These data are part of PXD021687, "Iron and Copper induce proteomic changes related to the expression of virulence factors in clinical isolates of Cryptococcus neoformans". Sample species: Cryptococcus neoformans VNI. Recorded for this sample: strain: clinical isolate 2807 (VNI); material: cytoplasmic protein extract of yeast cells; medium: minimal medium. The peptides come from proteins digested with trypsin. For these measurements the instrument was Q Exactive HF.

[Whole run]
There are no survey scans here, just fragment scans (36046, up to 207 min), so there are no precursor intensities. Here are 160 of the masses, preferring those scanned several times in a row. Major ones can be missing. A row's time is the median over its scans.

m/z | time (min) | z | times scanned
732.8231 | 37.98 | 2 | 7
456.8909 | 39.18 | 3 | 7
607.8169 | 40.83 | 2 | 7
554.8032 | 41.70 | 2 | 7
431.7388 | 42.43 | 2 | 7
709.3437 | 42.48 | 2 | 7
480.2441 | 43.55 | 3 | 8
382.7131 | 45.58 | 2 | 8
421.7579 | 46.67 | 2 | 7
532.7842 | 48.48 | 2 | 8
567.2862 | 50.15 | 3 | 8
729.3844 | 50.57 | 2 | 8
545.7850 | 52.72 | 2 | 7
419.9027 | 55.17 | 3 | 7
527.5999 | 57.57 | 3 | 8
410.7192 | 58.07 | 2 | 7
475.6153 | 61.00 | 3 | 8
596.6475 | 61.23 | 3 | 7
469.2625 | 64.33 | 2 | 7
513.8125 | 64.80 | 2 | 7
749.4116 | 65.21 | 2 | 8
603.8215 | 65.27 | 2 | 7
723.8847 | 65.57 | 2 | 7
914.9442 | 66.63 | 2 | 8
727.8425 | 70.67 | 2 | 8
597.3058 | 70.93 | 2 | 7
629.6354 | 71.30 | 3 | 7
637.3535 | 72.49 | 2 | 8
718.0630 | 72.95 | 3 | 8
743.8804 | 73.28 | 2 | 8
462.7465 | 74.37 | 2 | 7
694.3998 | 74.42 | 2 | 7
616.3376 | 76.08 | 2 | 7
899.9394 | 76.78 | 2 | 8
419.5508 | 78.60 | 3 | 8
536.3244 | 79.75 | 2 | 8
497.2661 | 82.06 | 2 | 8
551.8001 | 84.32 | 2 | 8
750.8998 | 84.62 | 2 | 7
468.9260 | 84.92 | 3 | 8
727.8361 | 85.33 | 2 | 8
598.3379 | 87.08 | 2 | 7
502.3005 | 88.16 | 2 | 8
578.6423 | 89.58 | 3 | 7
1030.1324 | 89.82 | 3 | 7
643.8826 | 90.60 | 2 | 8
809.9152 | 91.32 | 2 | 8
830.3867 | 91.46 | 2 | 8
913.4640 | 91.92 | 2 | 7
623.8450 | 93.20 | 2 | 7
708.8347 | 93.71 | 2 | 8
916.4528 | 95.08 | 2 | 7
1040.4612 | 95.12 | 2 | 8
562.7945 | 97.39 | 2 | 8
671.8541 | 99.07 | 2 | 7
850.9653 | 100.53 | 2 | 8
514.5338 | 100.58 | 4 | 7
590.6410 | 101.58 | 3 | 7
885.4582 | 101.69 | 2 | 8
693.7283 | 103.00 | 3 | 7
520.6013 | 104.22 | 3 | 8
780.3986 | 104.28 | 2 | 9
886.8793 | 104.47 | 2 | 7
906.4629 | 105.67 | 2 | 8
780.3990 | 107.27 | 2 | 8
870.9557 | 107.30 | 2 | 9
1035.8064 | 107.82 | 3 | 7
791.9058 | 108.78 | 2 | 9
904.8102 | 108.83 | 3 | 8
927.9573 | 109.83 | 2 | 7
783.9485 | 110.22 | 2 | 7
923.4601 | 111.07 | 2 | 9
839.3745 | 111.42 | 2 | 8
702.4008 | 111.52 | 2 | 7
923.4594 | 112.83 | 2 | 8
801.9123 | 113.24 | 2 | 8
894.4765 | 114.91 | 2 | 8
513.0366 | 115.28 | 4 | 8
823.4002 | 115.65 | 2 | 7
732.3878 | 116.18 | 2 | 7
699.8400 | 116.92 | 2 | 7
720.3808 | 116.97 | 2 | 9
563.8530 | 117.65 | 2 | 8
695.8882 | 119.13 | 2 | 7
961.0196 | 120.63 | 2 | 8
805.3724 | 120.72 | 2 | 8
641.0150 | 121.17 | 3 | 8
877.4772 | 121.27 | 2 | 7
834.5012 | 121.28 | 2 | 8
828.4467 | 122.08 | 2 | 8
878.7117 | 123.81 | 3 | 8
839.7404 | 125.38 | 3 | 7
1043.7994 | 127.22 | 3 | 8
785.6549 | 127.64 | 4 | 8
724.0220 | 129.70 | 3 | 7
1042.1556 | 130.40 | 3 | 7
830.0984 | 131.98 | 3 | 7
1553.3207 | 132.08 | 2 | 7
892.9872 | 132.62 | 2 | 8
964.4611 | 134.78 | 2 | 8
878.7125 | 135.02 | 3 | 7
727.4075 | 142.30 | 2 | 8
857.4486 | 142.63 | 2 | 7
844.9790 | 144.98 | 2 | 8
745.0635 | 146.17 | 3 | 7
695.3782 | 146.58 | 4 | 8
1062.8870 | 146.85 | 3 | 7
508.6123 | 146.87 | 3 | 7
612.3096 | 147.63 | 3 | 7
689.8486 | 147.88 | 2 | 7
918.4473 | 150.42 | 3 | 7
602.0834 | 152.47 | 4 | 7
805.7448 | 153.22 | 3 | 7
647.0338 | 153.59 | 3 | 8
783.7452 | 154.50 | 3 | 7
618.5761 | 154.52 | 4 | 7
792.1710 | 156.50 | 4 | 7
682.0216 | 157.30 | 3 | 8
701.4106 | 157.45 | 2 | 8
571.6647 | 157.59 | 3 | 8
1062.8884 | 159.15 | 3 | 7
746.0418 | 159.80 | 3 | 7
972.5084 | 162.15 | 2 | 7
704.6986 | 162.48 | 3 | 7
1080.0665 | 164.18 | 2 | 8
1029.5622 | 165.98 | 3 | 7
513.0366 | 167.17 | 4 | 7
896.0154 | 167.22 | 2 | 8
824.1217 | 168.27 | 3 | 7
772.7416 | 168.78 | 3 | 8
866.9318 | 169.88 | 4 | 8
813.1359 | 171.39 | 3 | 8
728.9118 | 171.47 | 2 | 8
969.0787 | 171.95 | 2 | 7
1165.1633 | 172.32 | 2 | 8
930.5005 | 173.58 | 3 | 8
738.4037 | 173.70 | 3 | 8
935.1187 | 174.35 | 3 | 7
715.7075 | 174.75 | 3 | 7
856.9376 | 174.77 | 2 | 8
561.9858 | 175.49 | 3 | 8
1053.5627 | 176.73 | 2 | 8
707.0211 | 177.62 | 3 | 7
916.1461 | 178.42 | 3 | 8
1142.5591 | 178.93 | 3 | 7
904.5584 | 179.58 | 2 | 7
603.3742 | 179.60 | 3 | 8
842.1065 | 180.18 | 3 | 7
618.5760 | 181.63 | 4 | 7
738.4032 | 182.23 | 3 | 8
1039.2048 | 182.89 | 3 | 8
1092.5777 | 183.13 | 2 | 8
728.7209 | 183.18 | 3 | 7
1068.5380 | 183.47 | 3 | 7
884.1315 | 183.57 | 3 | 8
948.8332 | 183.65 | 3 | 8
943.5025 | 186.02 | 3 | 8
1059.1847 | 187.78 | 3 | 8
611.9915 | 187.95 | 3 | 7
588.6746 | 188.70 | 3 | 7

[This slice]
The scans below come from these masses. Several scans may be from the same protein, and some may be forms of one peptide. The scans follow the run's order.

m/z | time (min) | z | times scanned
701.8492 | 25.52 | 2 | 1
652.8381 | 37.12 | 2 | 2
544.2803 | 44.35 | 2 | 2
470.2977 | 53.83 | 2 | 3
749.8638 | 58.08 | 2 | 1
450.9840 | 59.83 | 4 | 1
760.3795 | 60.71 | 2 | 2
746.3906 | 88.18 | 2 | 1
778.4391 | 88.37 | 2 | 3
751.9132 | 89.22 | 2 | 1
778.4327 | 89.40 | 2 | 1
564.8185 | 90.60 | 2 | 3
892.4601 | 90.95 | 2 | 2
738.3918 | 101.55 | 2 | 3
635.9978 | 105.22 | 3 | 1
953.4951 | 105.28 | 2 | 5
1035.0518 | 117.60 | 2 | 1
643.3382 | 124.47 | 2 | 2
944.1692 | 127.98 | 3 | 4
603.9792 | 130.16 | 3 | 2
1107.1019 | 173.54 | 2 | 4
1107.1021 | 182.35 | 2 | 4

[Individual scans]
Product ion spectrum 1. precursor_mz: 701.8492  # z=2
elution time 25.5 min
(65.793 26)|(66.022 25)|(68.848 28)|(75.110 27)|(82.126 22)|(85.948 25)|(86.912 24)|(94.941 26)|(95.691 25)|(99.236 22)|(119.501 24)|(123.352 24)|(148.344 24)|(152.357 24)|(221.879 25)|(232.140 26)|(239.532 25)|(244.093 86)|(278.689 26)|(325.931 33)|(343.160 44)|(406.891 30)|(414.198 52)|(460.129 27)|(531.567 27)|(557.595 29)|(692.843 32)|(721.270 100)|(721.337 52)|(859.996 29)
Explained peaks:
232.140  y2 +GR
244.093  b2 +EN
343.160  b3 +V
414.198  b4 +A
692.843  p-H2O^2
ID: ENVASQGKDELGR
ID confidence: 0.90
Next best: none in contention
Source protein: Nudix hydrolase domain-containing protein (CNAG_01900, J9VXG0)

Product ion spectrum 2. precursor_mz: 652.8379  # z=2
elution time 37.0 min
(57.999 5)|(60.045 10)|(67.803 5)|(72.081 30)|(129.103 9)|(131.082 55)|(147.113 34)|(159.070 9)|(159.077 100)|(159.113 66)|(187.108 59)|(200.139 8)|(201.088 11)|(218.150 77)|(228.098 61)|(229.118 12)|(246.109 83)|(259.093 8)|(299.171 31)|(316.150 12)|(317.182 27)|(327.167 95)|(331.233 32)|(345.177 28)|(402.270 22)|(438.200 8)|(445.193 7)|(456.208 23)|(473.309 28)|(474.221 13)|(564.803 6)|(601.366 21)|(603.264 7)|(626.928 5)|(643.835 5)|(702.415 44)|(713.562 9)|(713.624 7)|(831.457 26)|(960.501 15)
Explained peaks:
147.113  y1 +K
218.150  y2 +A
331.233  y3 +I
402.270  y4 +A
473.309  y5 +A
601.366  y6 +Q
702.415  y7 +T
831.457  y8 +E
960.501  y9 +E
159.077  b2 +SA
246.109  b3 +S
345.177  b4 +V
474.221  b5 +E
603.264  b6 +E
129.103  y1-H2O
200.139  y2-H2O
564.803  y11-H2O^2
228.098  b3-H2O
327.167  b4-H2O
456.208  b5-H2O
60.045  a1
131.082  a2
317.182  a4
643.835  p-H2O^2
159.113  SV-CO internal
187.108  SV internal
229.118  VE internal
259.093  EE internal
316.150  SVE internal
445.193  SVEE internal
72.081  immonium V
ID: SASVEETQAAIAK
ID confidence: 0.99
Next best: none in contention
Source protein: aldehyde dehydrogenase (NAD(+)) (CNAG_00735, J9VME7)

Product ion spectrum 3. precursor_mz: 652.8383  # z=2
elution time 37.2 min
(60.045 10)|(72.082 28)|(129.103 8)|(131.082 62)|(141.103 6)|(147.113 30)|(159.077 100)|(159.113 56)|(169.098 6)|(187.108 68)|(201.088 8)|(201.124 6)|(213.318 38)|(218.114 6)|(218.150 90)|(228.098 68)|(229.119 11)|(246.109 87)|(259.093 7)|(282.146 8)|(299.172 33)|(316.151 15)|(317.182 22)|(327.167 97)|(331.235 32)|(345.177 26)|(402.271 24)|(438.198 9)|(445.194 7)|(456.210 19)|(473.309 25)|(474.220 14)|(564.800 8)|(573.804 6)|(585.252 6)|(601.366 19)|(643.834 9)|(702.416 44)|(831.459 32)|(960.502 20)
Same precursor as scan 2 and at about the same time. The peaks in common include that scan's y2, y3, y4, y5, y6, y7, y8 and y9.
Explained peaks:
147.113  y1 +K
218.150  y2 +A
331.235  y3 +I
402.271  y4 +A
473.309  y5 +A
601.366  y6 +Q
702.416  y7 +T
831.459  y8 +E
960.502  y9 +E
573.804  y11^2 +SV
159.077  b2 +SA
246.109  b3 +S
345.177  b4 +V
474.220  b5 +E
129.103  y1-H2O
201.124  y2-NH3
564.800  y11-H2O^2
228.098  b3-H2O
327.167  b4-H2O
456.210  b5-H2O
585.252  b6-H2O
60.045  a1
131.082  a2
218.114  a3
317.182  a4
643.834  p-H2O^2
159.113  SV-CO internal
169.098  SV-H2O internal
187.108  SV internal
229.119  VE internal
259.093  EE internal
316.151  SVE internal
445.194  SVEE internal
72.082  immonium V
ID: SASVEETQAAIAK
ID confidence: 0.99
Next best: none in contention
Source protein: aldehyde dehydrogenase (NAD(+)) (CNAG_00735, J9VME7)

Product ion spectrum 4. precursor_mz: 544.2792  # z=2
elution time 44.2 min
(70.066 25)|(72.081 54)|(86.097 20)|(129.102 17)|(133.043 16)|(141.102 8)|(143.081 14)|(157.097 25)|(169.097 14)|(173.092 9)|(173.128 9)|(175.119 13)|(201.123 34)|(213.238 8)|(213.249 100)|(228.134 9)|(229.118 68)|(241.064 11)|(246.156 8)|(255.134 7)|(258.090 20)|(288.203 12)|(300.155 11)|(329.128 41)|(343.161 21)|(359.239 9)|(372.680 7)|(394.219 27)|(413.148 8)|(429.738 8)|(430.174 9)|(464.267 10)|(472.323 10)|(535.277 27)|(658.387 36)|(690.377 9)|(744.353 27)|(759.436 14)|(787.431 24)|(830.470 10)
Explained peaks:
175.119  y1 +R
246.156  y2 +A
359.239  y3 +L
472.323  y4 +I
658.387  y6 +GE
759.436  y7 +T
830.470  y8 +A
464.267  y9^2 +P
258.090  b2 +C(+57.02)P
329.128  b3 +A
430.174  b4 +T
133.043  a1
535.277  p-H2O^2
300.155  GEI internal
70.066  immonium P
86.097  immonium L/I
ID: C(+57.02)PATGEILAR
ID confidence: 0.90
Next best: none in contention
Source protein: aldehyde dehydrogenase (NAD(+)) (CNAG_00735, J9VME7)

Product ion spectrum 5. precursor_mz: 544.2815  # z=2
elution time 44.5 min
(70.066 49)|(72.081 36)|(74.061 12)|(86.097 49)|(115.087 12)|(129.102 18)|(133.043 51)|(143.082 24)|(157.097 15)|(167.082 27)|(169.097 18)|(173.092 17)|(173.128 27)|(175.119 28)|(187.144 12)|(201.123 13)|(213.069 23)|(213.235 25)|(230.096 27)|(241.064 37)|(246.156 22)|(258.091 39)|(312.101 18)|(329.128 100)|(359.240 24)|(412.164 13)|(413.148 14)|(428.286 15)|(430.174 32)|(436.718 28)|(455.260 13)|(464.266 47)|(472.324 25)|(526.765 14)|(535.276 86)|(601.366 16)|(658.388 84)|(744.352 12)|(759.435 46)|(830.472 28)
The same precursor as scan 4 and at about the same time. The peaks in common include scan 4's y1, y2, y3, y4, y6, y7, y8 and y9^2.
Explained peaks:
175.119  y1 +R
246.156  y2 +A
359.240  y3 +L
472.324  y4 +I
601.366  y5 +E
658.388  y6 +G
759.435  y7 +T
830.472  y8 +A
464.266  y9^2 +P
258.091  b2 +C(+57.02)P
329.128  b3 +A
430.174  b4 +T
455.260  y9-H2O^2
412.164  b4-H2O
133.043  a1
230.096  a2
535.276  p-H2O^2
169.097  PA internal
173.092  AT internal
70.066  immonium P
74.061  immonium T
86.097  immonium L/I
ID: C(+57.02)PATGEILAR
ID confidence: 0.99
Next best: none in contention
Source protein: aldehyde dehydrogenase (NAD(+)) (CNAG_00735, J9VME7)

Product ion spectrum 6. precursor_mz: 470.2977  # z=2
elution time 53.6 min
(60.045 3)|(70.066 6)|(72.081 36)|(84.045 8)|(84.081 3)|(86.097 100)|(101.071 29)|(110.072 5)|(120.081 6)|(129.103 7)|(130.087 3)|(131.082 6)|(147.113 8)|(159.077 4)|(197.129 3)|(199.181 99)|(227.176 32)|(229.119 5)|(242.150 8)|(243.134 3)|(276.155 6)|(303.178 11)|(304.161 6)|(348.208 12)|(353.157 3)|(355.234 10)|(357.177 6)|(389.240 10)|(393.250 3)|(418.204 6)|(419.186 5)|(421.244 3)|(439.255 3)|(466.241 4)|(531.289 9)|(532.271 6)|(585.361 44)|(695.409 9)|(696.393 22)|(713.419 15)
Explained peaks:
147.113  y1 +K
276.155  y2 +E
389.240  y3 +L
585.361  y5 +PV
713.419  y6 +Q
227.176  b2 +LI
355.234  b3 +Q
129.103  y1-H2O
130.087  y1-NH3
695.409  y6-H2O
696.393  y6-NH3
348.208  y6-H2O^2
199.181  a2
197.129  PV internal
242.150  IQ internal
243.134  LE internal
439.255  PVLE internal
70.066  immonium P
72.081  immonium V
84.045  immonium E-H2O
84.081  immonium K-NH3
86.097  immonium L/I
101.071  immonium Q
ID: LIQPVLEK
ID confidence: 0.99
Next best: none in contention
Source protein: aldehyde dehydrogenase (NAD(+)) (CNAG_00735, J9VME7)

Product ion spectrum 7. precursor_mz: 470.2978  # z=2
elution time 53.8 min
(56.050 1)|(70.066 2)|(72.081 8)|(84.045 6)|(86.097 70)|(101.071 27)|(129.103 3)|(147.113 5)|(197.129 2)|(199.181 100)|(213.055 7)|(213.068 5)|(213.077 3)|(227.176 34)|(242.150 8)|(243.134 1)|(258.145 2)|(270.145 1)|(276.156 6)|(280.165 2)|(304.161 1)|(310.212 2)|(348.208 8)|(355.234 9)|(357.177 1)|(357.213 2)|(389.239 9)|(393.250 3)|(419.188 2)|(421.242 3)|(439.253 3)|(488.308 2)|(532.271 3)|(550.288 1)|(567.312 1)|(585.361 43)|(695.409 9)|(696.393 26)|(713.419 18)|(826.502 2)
Same precursor as scan 6 and at about the same time. Recurring here: that scan's b2, b3, y1, y2, y3, y5 and y6.
Explained peaks:
147.113  y1 +K
276.156  y2 +E
389.239  y3 +L
488.308  y4 +V
585.361  y5 +P
713.419  y6 +Q
357.213  y6^2
826.502  y7 +I
227.176  b2 +LI
355.234  b3 +Q
129.103  y1-H2O
258.145  y2-H2O
695.409  y6-H2O
696.393  y6-NH3
348.208  y6-H2O^2
199.181  a2
197.129  PV internal
242.150  IQ internal
243.134  LE internal
310.212  PVL internal
439.253  PVLE internal
70.066  immonium P
72.081  immonium V
84.045  immonium E-H2O
86.097  immonium L/I
101.071  immonium Q
ID: LIQPVLEK
ID confidence: 0.99
Next best: none in contention
Source protein: aldehyde dehydrogenase (NAD(+)) (CNAG_00735, J9VME7)

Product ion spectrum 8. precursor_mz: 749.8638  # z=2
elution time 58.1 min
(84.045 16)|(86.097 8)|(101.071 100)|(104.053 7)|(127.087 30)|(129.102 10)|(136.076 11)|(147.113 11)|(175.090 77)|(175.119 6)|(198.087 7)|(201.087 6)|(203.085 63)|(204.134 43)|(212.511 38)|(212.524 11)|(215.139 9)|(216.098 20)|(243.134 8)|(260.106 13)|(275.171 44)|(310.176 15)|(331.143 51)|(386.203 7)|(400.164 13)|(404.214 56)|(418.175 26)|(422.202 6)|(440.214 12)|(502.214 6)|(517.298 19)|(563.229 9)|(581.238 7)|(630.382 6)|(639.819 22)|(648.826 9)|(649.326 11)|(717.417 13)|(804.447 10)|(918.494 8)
Explained peaks:
147.113  y1 +K
204.134  y2 +G
275.171  y3 +A
404.214  y4 +E
517.298  y5 +I
630.382  y6 +L
717.417  y7 +S
804.447  y8 +S
918.494  y9 +N
648.826  y12^2 +QSY
203.085  b2 +AM
331.143  b3 +Q
418.175  b4 +S
581.238  b5 +Y
129.102  y1-H2O
386.203  y4-H2O
639.819  y12-H2O^2
400.164  b4-H2O
563.229  b5-H2O
175.090  a2
198.087  QS-H2O internal
201.087  EA internal
215.139  IE-CO internal
216.098  QS internal
243.134  IE internal
260.106  MQ internal
84.045  immonium E-H2O
86.097  immonium L/I
101.071  immonium Q
104.053  immonium M
136.076  immonium Y
649.326  y12^2 iso1
ID: AMQSYNSSLIEAGK
ID confidence: 0.99
Next best: none in contention
Source protein: Nudix hydrolase domain-containing protein (CNAG_01900, J9VXG0)

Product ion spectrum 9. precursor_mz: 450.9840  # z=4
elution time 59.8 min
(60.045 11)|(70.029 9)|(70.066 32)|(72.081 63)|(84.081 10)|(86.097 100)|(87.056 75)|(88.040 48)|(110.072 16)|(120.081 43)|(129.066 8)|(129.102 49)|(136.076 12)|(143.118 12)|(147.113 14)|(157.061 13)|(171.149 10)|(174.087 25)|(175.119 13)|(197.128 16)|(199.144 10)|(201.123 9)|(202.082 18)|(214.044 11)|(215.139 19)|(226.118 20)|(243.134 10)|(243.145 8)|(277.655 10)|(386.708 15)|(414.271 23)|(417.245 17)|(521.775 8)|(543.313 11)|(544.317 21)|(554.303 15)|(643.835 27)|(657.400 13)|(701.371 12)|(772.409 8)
Explained peaks:
175.119  y1 +R
417.245  y3 +LE
554.303  y4 +H
277.655  y4^2
701.371  y5 +F
772.409  y6 +A
386.708  y6^2
521.775  y9^2 +GNV
643.835  y11^2 +PF
202.082  b2 +NS
87.056  a1
174.087  a2
215.139  LE-CO internal
243.134  LE internal
243.145  NK internal
60.045  immonium S
70.066  immonium P
72.081  immonium V
84.081  immonium K-NH3
86.097  immonium L/I
110.072  immonium H
120.081  immonium F
ID: NSANKPFGNVAFHLER
ID confidence: 0.99
Next best: none in contention
Source protein: Nudix hydrolase domain-containing protein (CNAG_01900, J9VXG0)

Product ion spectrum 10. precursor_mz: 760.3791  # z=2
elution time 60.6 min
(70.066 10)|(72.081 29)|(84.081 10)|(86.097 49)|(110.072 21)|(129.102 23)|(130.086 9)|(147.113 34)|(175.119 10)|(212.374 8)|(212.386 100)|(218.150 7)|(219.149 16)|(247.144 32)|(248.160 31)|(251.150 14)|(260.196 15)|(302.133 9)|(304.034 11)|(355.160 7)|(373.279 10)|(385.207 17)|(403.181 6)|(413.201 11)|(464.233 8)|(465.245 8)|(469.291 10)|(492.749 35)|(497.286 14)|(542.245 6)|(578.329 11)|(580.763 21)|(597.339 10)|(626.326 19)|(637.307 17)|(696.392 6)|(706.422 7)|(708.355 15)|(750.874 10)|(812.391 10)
Explained peaks:
147.113  y1 +K
248.160  y2 +T
464.233  y4 +SE
708.355  y6 +PF
580.763  y10^2
637.307  y11^2 +L
247.144  b2 +FV
497.286  b4 +LH
626.326  b5 +E
812.391  b7 +GE
129.102  y1-H2O
130.086  y1-NH3
219.149  a2
469.291  a4
251.150  LH internal
70.066  immonium P
72.081  immonium V
84.081  immonium K-NH3
86.097  immonium L/I
110.072  immonium H
ID: FVLHEGEPFSETK
ID confidence: 0.90
Next best: none in contention
Source protein: ubiquitinyl hydrolase 1 (CNAG_05650, J9W030)

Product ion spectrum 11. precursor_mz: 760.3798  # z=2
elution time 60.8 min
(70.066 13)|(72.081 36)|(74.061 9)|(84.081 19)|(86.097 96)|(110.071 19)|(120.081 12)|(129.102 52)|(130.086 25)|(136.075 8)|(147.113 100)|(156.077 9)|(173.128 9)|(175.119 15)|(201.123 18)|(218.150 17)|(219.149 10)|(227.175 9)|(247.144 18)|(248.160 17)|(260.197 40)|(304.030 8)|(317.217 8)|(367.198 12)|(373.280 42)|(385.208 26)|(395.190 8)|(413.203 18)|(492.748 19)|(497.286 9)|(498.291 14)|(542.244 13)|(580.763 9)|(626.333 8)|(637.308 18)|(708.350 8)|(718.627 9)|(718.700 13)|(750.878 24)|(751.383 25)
Same precursor as scan 10 and at about the same time. Shared peaks include scan 10's b2, b4, b5, y1, y2, y6, y10^2 and y11^2.
Explained peaks:
147.113  y1 +K
248.160  y2 +T
708.350  y6
580.763  y10^2
637.308  y11^2 +L
247.144  b2 +FV
497.286  b4 +LH
626.333  b5 +E
129.102  y1-H2O
130.086  y1-NH3
219.149  a2
70.066  immonium P
72.081  immonium V
74.061  immonium T
84.081  immonium K-NH3
86.097  immonium L/I
110.071  immonium H
120.081  immonium F
ID: FVLHEGEPFSETK
ID confidence: 0.90
Next best: none in contention
Source protein: ubiquitinyl hydrolase 1 (CNAG_05650, J9W030)

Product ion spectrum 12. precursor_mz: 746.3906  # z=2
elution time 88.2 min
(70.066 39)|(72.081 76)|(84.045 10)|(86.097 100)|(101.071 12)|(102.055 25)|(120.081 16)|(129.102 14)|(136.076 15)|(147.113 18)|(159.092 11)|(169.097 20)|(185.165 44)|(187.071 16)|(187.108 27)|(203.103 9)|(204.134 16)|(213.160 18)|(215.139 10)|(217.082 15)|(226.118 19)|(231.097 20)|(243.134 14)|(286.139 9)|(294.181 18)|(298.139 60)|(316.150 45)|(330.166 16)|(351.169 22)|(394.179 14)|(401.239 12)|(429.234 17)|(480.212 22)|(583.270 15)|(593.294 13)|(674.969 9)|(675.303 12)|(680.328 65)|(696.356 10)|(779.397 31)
Explained peaks:
147.113  y1 +K
204.134  y2 +G
351.169  y3 +M(+15.99)
480.212  y4 +E
593.294  y5 +L
680.328  y6 +S
779.397  y7 +V
187.108  b2 +VS
316.150  b3 +E
429.234  b4 +L
129.102  y1-H2O
169.097  b2-H2O
298.139  b3-H2O
583.270  b6-NH3
696.356  b7-NH3
401.239  a4
185.165  LV-CO internal
213.160  LV internal
215.139  EL-CO internal
217.082  SE internal
243.134  EL internal
330.166  SEL internal
72.081  immonium V
84.045  immonium E-H2O
86.097  immonium L/I
102.055  immonium E
ID: VSELGNLVSLEM(+15.99)GK
ID confidence: 0.99
Next best: none in contention
Source protein: aldehyde dehydrogenase (NAD(+)) (CNAG_00735, J9VME7)

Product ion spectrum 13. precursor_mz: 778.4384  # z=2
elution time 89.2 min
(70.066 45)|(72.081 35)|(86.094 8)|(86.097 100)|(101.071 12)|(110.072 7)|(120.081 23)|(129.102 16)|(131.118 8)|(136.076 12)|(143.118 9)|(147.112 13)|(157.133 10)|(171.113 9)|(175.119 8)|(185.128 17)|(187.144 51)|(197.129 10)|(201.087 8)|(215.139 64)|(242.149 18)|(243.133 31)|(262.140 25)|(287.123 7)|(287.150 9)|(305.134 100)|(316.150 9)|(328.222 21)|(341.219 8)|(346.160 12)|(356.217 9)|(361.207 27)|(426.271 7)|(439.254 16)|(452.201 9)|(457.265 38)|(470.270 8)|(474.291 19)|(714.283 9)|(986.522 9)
Explained peaks:
147.112  y1 +K
262.140  y2 +D
361.207  y3 +V
474.291  y4 +I
986.522  y10
215.139  b2 +TI
328.222  b3 +L
457.265  b4 +E
129.102  y1-H2O
197.129  b2-H2O
439.254  b4-H2O
187.144  a2
143.118  LG-CO internal
171.113  LG internal
243.133  LE internal
356.217  ILE internal
72.081  immonium V
86.097  immonium L/I
ID: TILELGGNNAVIVDK
ID confidence: 0.99
Next best: none in contention
Source protein: aldehyde dehydrogenase (NAD(+)) (CNAG_00735, J9VME7)

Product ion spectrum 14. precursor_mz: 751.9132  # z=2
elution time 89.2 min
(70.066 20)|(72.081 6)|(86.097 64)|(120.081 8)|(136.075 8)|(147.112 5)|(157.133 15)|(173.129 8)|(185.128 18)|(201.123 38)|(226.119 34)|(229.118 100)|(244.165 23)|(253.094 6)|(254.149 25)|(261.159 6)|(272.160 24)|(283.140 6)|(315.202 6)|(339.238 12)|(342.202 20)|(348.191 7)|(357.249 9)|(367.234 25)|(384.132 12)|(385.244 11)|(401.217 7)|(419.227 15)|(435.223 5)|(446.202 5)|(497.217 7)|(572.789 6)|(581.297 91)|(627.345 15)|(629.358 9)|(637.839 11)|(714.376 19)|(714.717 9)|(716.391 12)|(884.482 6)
Explained peaks:
147.112  y1 +K
244.165  y2 +P
315.202  y3 +A
627.345  y6 +PSQ
714.376  y7 +S
884.482  y9 +GI
716.391  y14^2
185.128  b2 +AI
272.160  b3 +S
385.244  b4 +I
254.149  b3-H2O
367.234  b4-H2O
157.133  a2
357.249  a4
173.129  IS-CO internal
201.123  IS internal
261.159  IF internal
348.191  SIF internal
435.223  SIFS internal
70.066  immonium P
86.097  immonium L/I
120.081  immonium F
ID: AISIFSGISPSQAPK
ID confidence: 0.99
Next best: none in contention
Source protein: Thioredoxin (CNAG_01355, J9VKL4)

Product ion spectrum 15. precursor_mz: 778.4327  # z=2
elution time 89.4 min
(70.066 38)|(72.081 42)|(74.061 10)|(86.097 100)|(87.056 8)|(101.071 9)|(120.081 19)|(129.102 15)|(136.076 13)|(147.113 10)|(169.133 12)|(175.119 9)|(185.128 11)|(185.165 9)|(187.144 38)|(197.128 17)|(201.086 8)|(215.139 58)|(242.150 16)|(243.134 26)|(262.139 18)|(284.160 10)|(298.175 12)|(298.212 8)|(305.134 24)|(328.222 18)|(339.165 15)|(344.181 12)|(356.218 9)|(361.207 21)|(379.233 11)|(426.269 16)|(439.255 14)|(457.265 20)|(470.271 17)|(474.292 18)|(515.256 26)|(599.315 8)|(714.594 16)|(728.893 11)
Same precursor as scan 13 and at about the same time. The peaks in common include that scan's b2, b3, b4, y1, y2, y3 and y4.
Explained peaks:
147.113  y1 +K
262.139  y2 +D
361.207  y3 +V
474.292  y4 +I
215.139  b2 +TI
328.222  b3 +L
457.265  b4 +E
129.102  y1-H2O
344.181  y3-NH3
197.128  b2-H2O
439.255  b4-H2O
74.061  a1
187.144  a2
243.134  LE internal
356.218  ILE internal
72.081  immonium V
86.097  immonium L/I
87.056  immonium N
ID: TILELGGNNAVIVDK
ID confidence: 0.90
Next best: none in contention
Source protein: aldehyde dehydrogenase (NAD(+)) (CNAG_00735, J9VME7)

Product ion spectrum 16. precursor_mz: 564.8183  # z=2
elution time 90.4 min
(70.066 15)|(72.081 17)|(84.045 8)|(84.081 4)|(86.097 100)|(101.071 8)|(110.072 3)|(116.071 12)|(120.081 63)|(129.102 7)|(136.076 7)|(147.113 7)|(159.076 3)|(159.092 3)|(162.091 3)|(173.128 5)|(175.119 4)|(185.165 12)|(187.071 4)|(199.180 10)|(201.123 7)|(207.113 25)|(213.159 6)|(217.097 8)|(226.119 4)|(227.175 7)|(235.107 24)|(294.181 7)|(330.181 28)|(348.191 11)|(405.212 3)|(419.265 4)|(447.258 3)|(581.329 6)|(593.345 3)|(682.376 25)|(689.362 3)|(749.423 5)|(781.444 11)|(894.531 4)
Explained peaks:
147.113  y1 +K
294.181  y2 +F
581.329  y5 +STV
682.376  y6 +T
781.444  y7 +V
894.531  y8 +L
235.107  b2 +FS
348.191  b3 +L
447.258  b4 +V
129.102  y1-H2O
217.097  b2-H2O
330.181  b3-H2O
207.113  a2
419.265  a4
173.128  SL-CO internal
185.165  LV-CO internal
201.123  SL internal
213.159  LV internal
72.081  immonium V
84.081  immonium K-NH3
86.097  immonium L/I
120.081  immonium F
ID: FSLVTSTVFK
ID confidence: 0.99
Next best: none in contention
Source protein: ubiquitinyl hydrolase 1 (CNAG_05650, J9W030)

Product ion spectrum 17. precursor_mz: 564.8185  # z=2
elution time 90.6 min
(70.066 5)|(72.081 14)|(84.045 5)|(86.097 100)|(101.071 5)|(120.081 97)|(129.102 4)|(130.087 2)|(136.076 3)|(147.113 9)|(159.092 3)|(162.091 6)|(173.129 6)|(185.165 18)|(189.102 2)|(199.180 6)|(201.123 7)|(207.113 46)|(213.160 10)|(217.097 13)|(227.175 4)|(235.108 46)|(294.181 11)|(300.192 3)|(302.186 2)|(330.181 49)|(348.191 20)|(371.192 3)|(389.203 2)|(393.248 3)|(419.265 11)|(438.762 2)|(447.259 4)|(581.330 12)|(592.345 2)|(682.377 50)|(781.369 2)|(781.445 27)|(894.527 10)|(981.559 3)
Same precursor as scan 16 and at about the same time. Shared peaks include that scan's b3, b4, y1, y2, y5, y6, y7 and y8.
Explained peaks:
147.113  y1 +K
294.181  y2 +F
393.248  y3 +V
581.330  y5 +ST
682.377  y6 +T
781.445  y7 +V
894.527  y8 +L
981.559  y9 +S
235.108  b2 +FS
348.191  b3 +L
447.259  b4 +V
129.102  y1-H2O
130.087  y1-NH3
438.762  y8-H2O^2
217.097  b2-H2O
330.181  b3-H2O
207.113  a2
419.265  a4
173.129  SL-CO internal
185.165  LV-CO internal
201.123  SL internal
213.160  LV internal
300.192  SLV internal
389.203  VTST internal
72.081  immonium V
86.097  immonium L/I
120.081  immonium F
ID: FSLVTSTVFK
ID confidence: 0.99
Next best: none in contention
Source protein: ubiquitinyl hydrolase 1 (CNAG_05650, J9W030)

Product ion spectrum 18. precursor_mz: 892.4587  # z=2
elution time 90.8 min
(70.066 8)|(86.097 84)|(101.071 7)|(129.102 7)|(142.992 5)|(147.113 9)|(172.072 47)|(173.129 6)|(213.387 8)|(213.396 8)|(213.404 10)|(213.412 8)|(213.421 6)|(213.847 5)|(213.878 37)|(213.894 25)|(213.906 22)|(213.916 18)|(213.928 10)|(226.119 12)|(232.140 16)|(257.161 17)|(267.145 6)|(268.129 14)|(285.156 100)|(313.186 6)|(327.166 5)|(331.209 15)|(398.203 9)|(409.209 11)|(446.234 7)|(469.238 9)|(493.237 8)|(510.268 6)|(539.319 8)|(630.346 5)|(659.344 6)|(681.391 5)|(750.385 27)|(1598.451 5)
Explained peaks:
232.140  y2 +GR
331.209  y3 +V
446.234  y4 +D
659.344  y7 +GGV
750.385  y16^2
172.072  b2 +NG
285.156  b3 +L
510.268  b6 +PGA
267.145  b3-H2O
268.129  b3-NH3
493.237  b6-NH3
257.161  a3
226.119  PGA internal
327.166  PGAT internal
398.203  PGATA internal
469.238  PGATAA internal
70.066  immonium P
86.097  immonium L/I
ID: NGLPGATAALVC(+57.02)GGVDVGR
ID confidence: 0.90
Next best: none in contention
Source protein: aldehyde dehydrogenase (NAD(+)) (CNAG_00735, J9VME7)

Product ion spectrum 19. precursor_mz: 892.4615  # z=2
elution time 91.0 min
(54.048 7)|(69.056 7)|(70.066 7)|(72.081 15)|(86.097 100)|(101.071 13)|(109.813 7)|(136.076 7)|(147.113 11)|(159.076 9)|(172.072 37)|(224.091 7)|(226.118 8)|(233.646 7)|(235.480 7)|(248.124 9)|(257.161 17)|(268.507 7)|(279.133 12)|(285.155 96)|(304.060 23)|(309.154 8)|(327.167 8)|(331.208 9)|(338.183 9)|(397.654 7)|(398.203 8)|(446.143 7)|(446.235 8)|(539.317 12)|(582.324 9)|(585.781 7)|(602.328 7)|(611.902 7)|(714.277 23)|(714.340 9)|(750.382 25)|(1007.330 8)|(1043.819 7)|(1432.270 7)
The same precursor as scan 18 and at about the same time. Shared peaks include that scan's b2, b3, y3, y4 and y16^2.
Explained peaks:
331.208  y3 +VGR
446.235  y4 +D
602.328  y6 +GV
750.382  y16^2
172.072  b2 +NG
285.155  b3 +L
257.161  a3
226.118  PGA internal
327.167  PGAT internal
398.203  PGATA internal
70.066  immonium P
72.081  immonium V
86.097  immonium L/I
ID: NGLPGATAALVC(+57.02)GGVDVGR
ID confidence: 0.90
Next best: none in contention
Source protein: aldehyde dehydrogenase (NAD(+)) (CNAG_00735, J9VME7)

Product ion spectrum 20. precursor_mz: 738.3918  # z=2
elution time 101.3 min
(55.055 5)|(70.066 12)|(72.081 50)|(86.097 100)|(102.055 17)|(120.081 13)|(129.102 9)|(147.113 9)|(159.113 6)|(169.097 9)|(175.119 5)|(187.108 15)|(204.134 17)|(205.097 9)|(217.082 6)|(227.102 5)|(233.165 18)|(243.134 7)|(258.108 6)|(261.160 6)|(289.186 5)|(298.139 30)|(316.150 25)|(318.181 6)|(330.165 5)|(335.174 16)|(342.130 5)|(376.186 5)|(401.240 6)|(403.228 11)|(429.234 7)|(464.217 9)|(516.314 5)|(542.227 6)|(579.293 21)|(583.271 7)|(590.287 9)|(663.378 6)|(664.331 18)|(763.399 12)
Against scan 12, the neutral mass is about 16.00 Da lighter. Recurring here: scan 12's b2, b3, b4, y1 and y2. Moved by the same mass: that scan's y3 to 335.174, y4 to 464.217, y6 to 664.331, y7 to 763.399.
Explained peaks:
147.113  y1 +K
204.134  y2 +G
335.174  y3 +M
464.217  y4 +E
664.331  y6 +SL
763.399  y7 +V
187.108  b2 +VS
316.150  b3 +E
429.234  b4 +L
129.102  y1-H2O
169.097  b2-H2O
298.139  b3-H2O
583.271  b6-NH3
159.113  a2
401.240  a4
217.082  SE internal
243.134  EL internal
330.165  SEL internal
72.081  immonium V
86.097  immonium L/I
102.055  immonium E
ID: VSELGNLVSLEMGK
ID confidence: 0.99
Next best: none in contention
Source protein: aldehyde dehydrogenase (NAD(+)) (CNAG_00735, J9VME7)

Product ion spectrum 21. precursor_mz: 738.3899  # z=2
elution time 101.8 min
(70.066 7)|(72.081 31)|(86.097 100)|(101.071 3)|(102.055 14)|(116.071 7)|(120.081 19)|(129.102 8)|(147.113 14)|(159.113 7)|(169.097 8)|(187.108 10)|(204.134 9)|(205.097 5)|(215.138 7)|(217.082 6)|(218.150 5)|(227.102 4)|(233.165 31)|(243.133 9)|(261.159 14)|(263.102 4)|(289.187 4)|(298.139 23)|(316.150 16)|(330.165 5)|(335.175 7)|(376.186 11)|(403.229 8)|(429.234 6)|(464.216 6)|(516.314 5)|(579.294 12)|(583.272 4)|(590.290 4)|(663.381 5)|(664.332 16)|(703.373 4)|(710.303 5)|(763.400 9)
Same precursor as scan 20 and at about the same time. Recurring here: that scan's b3, b4, y1, y2, y3, y4, y6 and y7.
Explained peaks:
147.113  y1 +K
204.134  y2 +G
335.175  y3 +M
464.216  y4 +E
664.332  y6 +SL
763.400  y7 +V
187.108  b2 +VS
316.150  b3 +E
429.234  b4 +L
129.102  y1-H2O
169.097  b2-H2O
298.139  b3-H2O
583.272  b6-NH3
159.113  a2
215.138  EL-CO internal
217.082  SE internal
243.133  EL internal
330.165  SEL internal
72.081  immonium V
86.097  immonium L/I
102.055  immonium E
ID: VSELGNLVSLEMGK
ID confidence: 0.99
Next best: none in contention
Source protein: aldehyde dehydrogenase (NAD(+)) (CNAG_00735, J9VME7)

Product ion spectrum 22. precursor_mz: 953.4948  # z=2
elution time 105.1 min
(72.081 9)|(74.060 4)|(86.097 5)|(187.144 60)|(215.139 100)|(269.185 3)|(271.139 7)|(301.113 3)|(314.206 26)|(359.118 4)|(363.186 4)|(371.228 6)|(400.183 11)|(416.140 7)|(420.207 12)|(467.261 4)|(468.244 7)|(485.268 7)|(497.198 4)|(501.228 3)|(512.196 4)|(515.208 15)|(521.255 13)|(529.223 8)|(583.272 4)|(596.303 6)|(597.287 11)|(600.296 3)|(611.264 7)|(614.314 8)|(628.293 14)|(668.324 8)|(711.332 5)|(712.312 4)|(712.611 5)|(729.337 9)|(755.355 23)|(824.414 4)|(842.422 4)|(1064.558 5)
Explained peaks:
363.186  y3 +SEK
420.207  y4 +G
521.255  y5 +T
668.324  y6 +F
755.355  y7 +S
1064.558  y10 +PLV
215.139  b2 +TI
314.206  b3 +V
371.228  b4 +G
485.268  b5 +N
614.314  b6 +E
729.337  b7 +D
842.422  b8 +I
467.261  b5-H2O
468.244  b5-NH3
596.303  b6-H2O
597.287  b6-NH3
711.332  b7-H2O
712.312  b7-NH3
824.414  b8-H2O
74.060  a1
187.144  a2
271.139  VGN internal
301.113  GNE internal
359.118  NED internal
400.183  VGNE internal
416.140  GNED internal
72.081  immonium V
86.097  immonium L/I
ID: TIVGNEDIPLVSFTGSEK
ID confidence: 0.99
Next best: none in contention
Source protein: aldehyde dehydrogenase (NAD(+)) (CNAG_00735, J9VME7)

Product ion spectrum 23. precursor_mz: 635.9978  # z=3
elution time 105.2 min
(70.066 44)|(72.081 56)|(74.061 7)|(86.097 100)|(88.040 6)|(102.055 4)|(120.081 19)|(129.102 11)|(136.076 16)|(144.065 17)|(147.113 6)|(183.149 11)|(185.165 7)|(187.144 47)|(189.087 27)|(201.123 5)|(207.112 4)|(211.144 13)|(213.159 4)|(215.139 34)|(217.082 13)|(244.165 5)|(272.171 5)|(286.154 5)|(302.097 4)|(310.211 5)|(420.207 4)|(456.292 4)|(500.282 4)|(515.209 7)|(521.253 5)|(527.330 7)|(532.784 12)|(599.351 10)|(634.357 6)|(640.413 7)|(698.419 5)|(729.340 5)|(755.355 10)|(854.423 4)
Same neutral mass as scan 22, in a different charge state and at about the same time. Shared peaks include scan 22's b2, b7, y4, y5 and y7.
Explained peaks:
147.113  y1 +K
74.061  y1^2
420.207  y4 +GSE
521.253  y5 +T
755.355  y7 +SF
854.423  y8 +V
532.784  y10^2 +PL
215.139  b2 +TI
729.340  b7
129.102  y1-H2O
187.144  a2
183.149  IP-CO internal
185.165  IV-CO internal
189.087  SE-CO internal
211.144  IP internal
213.159  IV internal
217.082  SE internal
310.211  PLV internal
70.066  immonium P
72.081  immonium V
86.097  immonium L/I
88.040  immonium D
102.055  immonium E
120.081  immonium F
ID: TIVGNEDIPLVSFTGSEK
ID confidence: 0.90
Next best: none in contention
Source protein: aldehyde dehydrogenase (NAD(+)) (CNAG_00735, J9VME7)

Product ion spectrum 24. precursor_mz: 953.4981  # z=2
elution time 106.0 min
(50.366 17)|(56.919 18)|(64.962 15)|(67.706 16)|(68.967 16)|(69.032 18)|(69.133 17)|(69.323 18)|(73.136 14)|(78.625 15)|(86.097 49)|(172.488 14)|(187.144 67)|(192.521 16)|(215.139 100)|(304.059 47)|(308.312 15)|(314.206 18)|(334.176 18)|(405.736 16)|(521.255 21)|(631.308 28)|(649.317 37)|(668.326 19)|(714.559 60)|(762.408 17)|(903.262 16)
Same precursor as scan 22. The peaks in common include scan 22's b2, b3, y5 and y6.
Explained peaks:
521.255  y5
668.326  y6 +F
215.139  b2 +TI
314.206  b3 +V
187.144  a2
334.176  VSF internal
86.097  immonium L/I
ID: TIVGNEDIPLVSFTGSEK
ID confidence: 0.60
Next best: none in contention
Source protein: aldehyde dehydrogenase (NAD(+)) (CNAG_00735, J9VME7), if the peptide is right

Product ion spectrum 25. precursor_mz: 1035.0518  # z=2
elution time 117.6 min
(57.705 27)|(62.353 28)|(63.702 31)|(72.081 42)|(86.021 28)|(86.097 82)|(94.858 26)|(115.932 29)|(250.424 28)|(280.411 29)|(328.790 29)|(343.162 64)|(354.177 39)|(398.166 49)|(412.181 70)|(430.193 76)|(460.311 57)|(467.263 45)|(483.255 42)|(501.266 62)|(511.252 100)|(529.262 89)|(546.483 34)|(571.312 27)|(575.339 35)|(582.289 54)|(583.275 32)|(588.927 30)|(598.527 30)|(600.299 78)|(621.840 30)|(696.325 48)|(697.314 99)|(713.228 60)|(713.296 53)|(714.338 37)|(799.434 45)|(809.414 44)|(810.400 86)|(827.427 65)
Explained peaks:
460.311  y4
575.339  y5 +D
621.840  y12^2
343.162  b3 +LDN
430.193  b4 +S
529.262  b5 +V
600.299  b6 +A
714.338  b8 +GG
827.427  b9 +I
412.181  b4-H2O
511.252  b5-H2O
582.289  b6-H2O
583.275  b6-NH3
696.325  b8-H2O
697.314  b8-NH3
809.414  b9-H2O
810.400  b9-NH3
501.266  a5
799.434  a9
72.081  immonium V
86.097  immonium L/I
ID: LDNSVAGGIPAGMTPIDSIIK
ID confidence: 0.90
Next best: none in contention
Source protein: Nudix hydrolase domain-containing protein (CNAG_01900, J9VXG0)

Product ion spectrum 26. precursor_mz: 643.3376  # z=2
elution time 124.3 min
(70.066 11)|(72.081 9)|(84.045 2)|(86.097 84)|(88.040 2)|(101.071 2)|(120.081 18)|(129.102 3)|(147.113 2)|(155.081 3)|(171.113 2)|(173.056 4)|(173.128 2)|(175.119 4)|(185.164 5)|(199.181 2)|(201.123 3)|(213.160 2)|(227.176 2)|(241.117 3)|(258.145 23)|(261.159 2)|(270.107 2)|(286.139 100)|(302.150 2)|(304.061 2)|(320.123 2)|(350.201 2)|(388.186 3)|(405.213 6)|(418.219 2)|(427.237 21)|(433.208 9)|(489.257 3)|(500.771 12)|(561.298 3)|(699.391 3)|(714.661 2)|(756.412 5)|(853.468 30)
Explained peaks:
175.119  y1 +R
418.219  y3 +GW
489.257  y4 +A
699.391  y6 +PL
350.201  y6^2
756.412  y7 +G
853.468  y8 +P
427.237  y8^2
500.771  y9^2 +F
173.056  b2 +DG
286.139  b3 +L
433.208  b4 +F
88.040  a1
258.145  a3
405.213  a4
155.081  PG internal
171.113  GL internal
261.159  LF internal
302.150  FPG internal
70.066  immonium P
86.097  immonium L/I
120.081  immonium F
ID: DGLFPGPLAGWR
ID confidence: 0.99
Next best: none in contention
Source protein: Nudix hydrolase domain-containing protein (CNAG_01900, J9VXG0)

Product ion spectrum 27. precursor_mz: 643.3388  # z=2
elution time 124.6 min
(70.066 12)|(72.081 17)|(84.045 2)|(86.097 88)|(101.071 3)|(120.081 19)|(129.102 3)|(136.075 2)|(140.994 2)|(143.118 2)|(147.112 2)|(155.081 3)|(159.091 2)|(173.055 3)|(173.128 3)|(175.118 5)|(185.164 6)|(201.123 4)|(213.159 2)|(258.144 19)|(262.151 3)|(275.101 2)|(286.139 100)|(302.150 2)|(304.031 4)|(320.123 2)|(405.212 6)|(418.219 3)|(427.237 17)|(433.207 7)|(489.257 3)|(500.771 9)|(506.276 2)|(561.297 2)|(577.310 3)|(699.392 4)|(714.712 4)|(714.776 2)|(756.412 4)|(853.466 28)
The same precursor as scan 26 and at about the same time. Recurring here: scan 26's y1, y3, y4, y6, y7, y8, y8^2 and y9^2.
Explained peaks:
175.118  y1 +R
418.219  y3 +GW
489.257  y4 +A
699.392  y6 +PL
756.412  y7 +G
853.466  y8 +P
427.237  y8^2
500.771  y9^2 +F
173.055  b2 +DG
286.139  b3 +L
433.207  b4 +F
577.310  y11-NH3^2
258.144  a3
405.212  a4
155.081  PG internal
302.150  FPG internal
70.066  immonium P
86.097  immonium L/I
120.081  immonium F
159.091  immonium W
ID: DGLFPGPLAGWR
ID confidence: 0.99
Next best: none in contention
Source protein: Nudix hydrolase domain-containing protein (CNAG_01900, J9VXG0)

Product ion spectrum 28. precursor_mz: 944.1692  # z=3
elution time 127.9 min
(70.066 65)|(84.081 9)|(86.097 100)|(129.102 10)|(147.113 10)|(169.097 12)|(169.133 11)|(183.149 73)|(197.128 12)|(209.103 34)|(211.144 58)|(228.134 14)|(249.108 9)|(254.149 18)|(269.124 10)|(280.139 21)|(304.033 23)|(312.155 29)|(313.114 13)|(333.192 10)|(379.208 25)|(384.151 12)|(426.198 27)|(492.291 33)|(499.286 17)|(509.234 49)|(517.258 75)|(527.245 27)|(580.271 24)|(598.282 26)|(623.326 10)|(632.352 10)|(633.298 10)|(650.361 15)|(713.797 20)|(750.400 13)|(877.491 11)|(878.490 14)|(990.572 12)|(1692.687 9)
Explained peaks:
147.113  y1 +K
333.192  y2 +W
633.298  y5 +DGQ
517.258  y9^2
209.103  b2 +AH
280.139  b3 +A
379.208  b4 +V
492.291  b5 +L
650.361  b7 +SA
877.491  b9 +LN
990.572  b10 +I
129.102  y1-H2O
632.352  b7-H2O
750.400  b15-NH3^2
169.097  AP internal
169.133  PV-CO internal
183.149  IP-CO internal
197.128  PV internal
211.144  IP internal
228.134  LN internal
254.149  PGV internal
312.155  PVD internal
426.198  PVDN internal
527.245  PVDNT internal
598.282  PVDNTA internal
70.066  immonium P
84.081  immonium K-NH3
86.097  immonium L/I
ID: AHAVLSALNIPVDNTAPIPGVFDGQWK
ID confidence: 0.90
Next best: none in contention
Source protein: aldehyde dehydrogenase (NAD(+)) (CNAG_00735, J9VME7)

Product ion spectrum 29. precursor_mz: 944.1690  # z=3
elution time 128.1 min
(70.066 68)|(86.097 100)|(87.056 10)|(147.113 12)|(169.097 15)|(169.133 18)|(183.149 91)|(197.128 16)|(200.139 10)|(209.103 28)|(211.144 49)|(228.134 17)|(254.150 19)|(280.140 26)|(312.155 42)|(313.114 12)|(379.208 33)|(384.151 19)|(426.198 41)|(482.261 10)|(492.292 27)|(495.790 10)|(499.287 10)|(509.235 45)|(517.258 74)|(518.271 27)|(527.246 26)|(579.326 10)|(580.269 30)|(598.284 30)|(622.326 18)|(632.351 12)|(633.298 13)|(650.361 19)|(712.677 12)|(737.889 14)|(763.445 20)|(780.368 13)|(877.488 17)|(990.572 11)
Same precursor as scan 28 and at about the same time. The peaks in common include scan 28's b4, b5, b7, b9, b10, y1, y5 and y9^2.
Explained peaks:
147.113  y1 +K
518.271  y4 +GQW
633.298  y5 +D
780.368  y6 +F
517.258  y9^2 +PGV
622.326  y11^2 +PI
209.103  b2 +AH
280.140  b3 +A
379.208  b4 +V
492.292  b5 +L
579.326  b6 +S
650.361  b7 +A
763.445  b8 +L
877.488  b9 +N
990.572  b10 +I
495.790  b10^2
632.351  b7-H2O
169.097  AP internal
169.133  PV-CO internal
183.149  IP-CO internal
197.128  PV internal
200.139  LN-CO internal
211.144  IP internal
228.134  LN internal
254.150  PGV internal
312.155  PVD internal
426.198  PVDN internal
527.246  PVDNT internal
598.284  PVDNTA internal
70.066  immonium P
86.097  immonium L/I
87.056  immonium N
ID: AHAVLSALNIPVDNTAPIPGVFDGQWK
ID confidence: 0.99
Next best: none in contention
Source protein: aldehyde dehydrogenase (NAD(+)) (CNAG_00735, J9VME7)

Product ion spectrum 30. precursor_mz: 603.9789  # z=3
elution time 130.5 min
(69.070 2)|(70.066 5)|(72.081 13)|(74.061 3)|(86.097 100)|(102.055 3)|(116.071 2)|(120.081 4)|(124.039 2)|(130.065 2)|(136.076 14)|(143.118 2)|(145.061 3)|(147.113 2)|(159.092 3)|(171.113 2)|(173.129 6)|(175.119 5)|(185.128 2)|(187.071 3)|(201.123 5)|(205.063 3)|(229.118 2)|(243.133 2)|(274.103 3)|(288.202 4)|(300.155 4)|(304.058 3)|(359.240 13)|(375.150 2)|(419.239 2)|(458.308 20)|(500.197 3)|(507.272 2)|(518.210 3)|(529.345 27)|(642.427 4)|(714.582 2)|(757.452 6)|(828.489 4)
Explained peaks: none
ID: unidentified

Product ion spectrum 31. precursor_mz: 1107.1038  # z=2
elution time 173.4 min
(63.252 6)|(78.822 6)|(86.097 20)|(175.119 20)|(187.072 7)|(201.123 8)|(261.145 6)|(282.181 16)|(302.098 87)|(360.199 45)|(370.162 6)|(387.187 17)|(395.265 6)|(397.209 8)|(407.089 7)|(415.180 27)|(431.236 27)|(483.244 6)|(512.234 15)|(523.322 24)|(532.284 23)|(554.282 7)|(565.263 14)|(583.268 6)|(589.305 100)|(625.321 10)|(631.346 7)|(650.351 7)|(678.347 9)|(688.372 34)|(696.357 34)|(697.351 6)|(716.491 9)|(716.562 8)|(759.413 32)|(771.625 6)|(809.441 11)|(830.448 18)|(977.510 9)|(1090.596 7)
Explained peaks:
175.119  y1 +R
360.199  y3 +GQ
431.236  y4 +A
532.284  y5 +T
589.305  y6 +G
688.372  y7 +V
759.413  y8 +A
830.448  y9 +A
977.510  y10 +F
1090.596  y11 +L
187.072  b2 +DA
302.098  b3 +D
415.180  b4 +L
512.234  b5 +P
625.321  b6 +L
696.357  b7 +A
809.441  b8 +L
678.347  b7-H2O
387.187  a4
282.181  PLA internal
395.265  LPLA internal
397.209  ADLP internal
523.322  PLALQ internal
86.097  immonium L/I
ID: DADLPLALQSVLFAAVGTAGQR
ID confidence: 0.99
Next best: none in contention
Source protein: aldehyde dehydrogenase (NAD(+)) (CNAG_00735, J9VME7)

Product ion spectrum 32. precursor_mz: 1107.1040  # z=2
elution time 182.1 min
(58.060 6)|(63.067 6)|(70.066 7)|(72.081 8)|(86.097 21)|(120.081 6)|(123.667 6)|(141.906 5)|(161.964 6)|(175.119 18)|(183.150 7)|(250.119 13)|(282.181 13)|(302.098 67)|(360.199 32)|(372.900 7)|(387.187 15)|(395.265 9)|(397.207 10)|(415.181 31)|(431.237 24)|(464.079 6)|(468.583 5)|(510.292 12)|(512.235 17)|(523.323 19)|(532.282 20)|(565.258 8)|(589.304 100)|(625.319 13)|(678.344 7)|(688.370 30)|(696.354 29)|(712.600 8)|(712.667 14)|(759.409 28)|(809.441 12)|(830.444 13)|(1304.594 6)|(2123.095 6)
Same precursor as scan 31, but 9 min later. The peaks in common include that scan's y1, y3, y4, y5, y6, y7, y8 and y9.
Explained peaks:
175.119  y1 +R
360.199  y3 +GQ
431.237  y4 +A
532.282  y5 +T
589.304  y6 +G
688.370  y7 +V
759.409  y8 +A
830.444  y9 +A
302.098  b3 +DAD
415.181  b4 +L
512.235  b5 +P
625.319  b6 +L
696.354  b7 +A
809.441  b8 +L
678.344  b7-H2O
387.187  a4
282.181  PLA internal
395.265  LPLA internal
397.207  ADLP internal
523.323  PLALQ internal
70.066  immonium P
72.081  immonium V
86.097  immonium L/I
120.081  immonium F
ID: DADLPLALQSVLFAAVGTAGQR
ID confidence: 0.99
Next best: none in contention
Source protein: aldehyde dehydrogenase (NAD(+)) (CNAG_00735, J9VME7)

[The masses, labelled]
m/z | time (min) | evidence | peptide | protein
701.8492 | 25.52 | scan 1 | ENVASQGKDELGR | Nudix hydrolase domain-containing protein (J9VXG0)
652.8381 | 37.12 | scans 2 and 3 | SASVEETQAAIAK | aldehyde dehydrogenase (NAD(+)) (J9VME7)
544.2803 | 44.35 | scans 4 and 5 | C(+57.02)PATGEILAR | aldehyde dehydrogenase (NAD(+)) (J9VME7)
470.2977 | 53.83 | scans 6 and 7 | LIQPVLEK | aldehyde dehydrogenase (NAD(+)) (J9VME7)
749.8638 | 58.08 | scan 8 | AMQSYNSSLIEAGK | Nudix hydrolase domain-containing protein (J9VXG0)
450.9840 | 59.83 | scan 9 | NSANKPFGNVAFHLER | Nudix hydrolase domain-containing protein (J9VXG0)
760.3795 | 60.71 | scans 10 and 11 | FVLHEGEPFSETK | ubiquitinyl hydrolase 1 (J9W030)
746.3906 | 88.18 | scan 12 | VSELGNLVSLEM(+15.99)GK | aldehyde dehydrogenase (NAD(+)) (J9VME7)
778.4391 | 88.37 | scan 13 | TILELGGNNAVIVDK | aldehyde dehydrogenase (NAD(+)) (J9VME7)
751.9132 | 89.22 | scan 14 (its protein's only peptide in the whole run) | AISIFSGISPSQAPK | Thioredoxin (J9VKL4) (rests on one peptide)
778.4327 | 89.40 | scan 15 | TILELGGNNAVIVDK | aldehyde dehydrogenase (NAD(+)) (J9VME7)
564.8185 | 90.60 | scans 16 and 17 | FSLVTSTVFK | ubiquitinyl hydrolase 1 (J9W030)
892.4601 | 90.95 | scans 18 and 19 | NGLPGATAALVC(+57.02)GGVDVGR | aldehyde dehydrogenase (NAD(+)) (J9VME7)
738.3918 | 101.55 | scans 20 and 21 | VSELGNLVSLEMGK | aldehyde dehydrogenase (NAD(+)) (J9VME7)
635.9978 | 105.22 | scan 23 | TIVGNEDIPLVSFTGSEK | aldehyde dehydrogenase (NAD(+)) (J9VME7)
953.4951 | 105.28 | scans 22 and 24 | TIVGNEDIPLVSFTGSEK | aldehyde dehydrogenase (NAD(+)) (J9VME7)
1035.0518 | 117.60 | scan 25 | LDNSVAGGIPAGMTPIDSIIK | Nudix hydrolase domain-containing protein (J9VXG0)
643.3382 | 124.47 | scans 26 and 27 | DGLFPGPLAGWR | Nudix hydrolase domain-containing protein (J9VXG0)
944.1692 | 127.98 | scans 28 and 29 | AHAVLSALNIPVDNTAPIPGVFDGQWK | aldehyde dehydrogenase (NAD(+)) (J9VME7)
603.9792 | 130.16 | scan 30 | unlabelled | -
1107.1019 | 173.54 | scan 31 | DADLPLALQSVLFAAVGTAGQR | aldehyde dehydrogenase (NAD(+)) (J9VME7)
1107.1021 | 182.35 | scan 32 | DADLPLALQSVLFAAVGTAGQR | aldehyde dehydrogenase (NAD(+)) (J9VME7)

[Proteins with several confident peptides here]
- Scans 1, 8, 9, 25, 26 and 27: 5 peptides of Nudix hydrolase domain-containing protein (CNAG_01900, J9VXG0). These scans cover residues 57-70, 99-111, 123-134, 151-166 and 209-229 of its 357 residues.
- Scans 2, 3, 4, 5, 6, 7, 12, 13, 15, 18, 19, 20, 21, 22, 23, 28, 29, 31 and 32: 9 peptides of aldehyde dehydrogenase (NAD(+)) (CNAG_00735, J9VME7). These scans cover residues 60-86, 96-105, 108-120, 151-164, 259-303 and 319-355 of its 580 residues. Scan 24 may belong here too.
- Scans 10, 11, 16 and 17: 2 peptides of ubiquitinyl hydrolase 1 (CNAG_05650, J9W030). These scans cover residues 1030-1042 and 1061-1070 of its 1116 residues.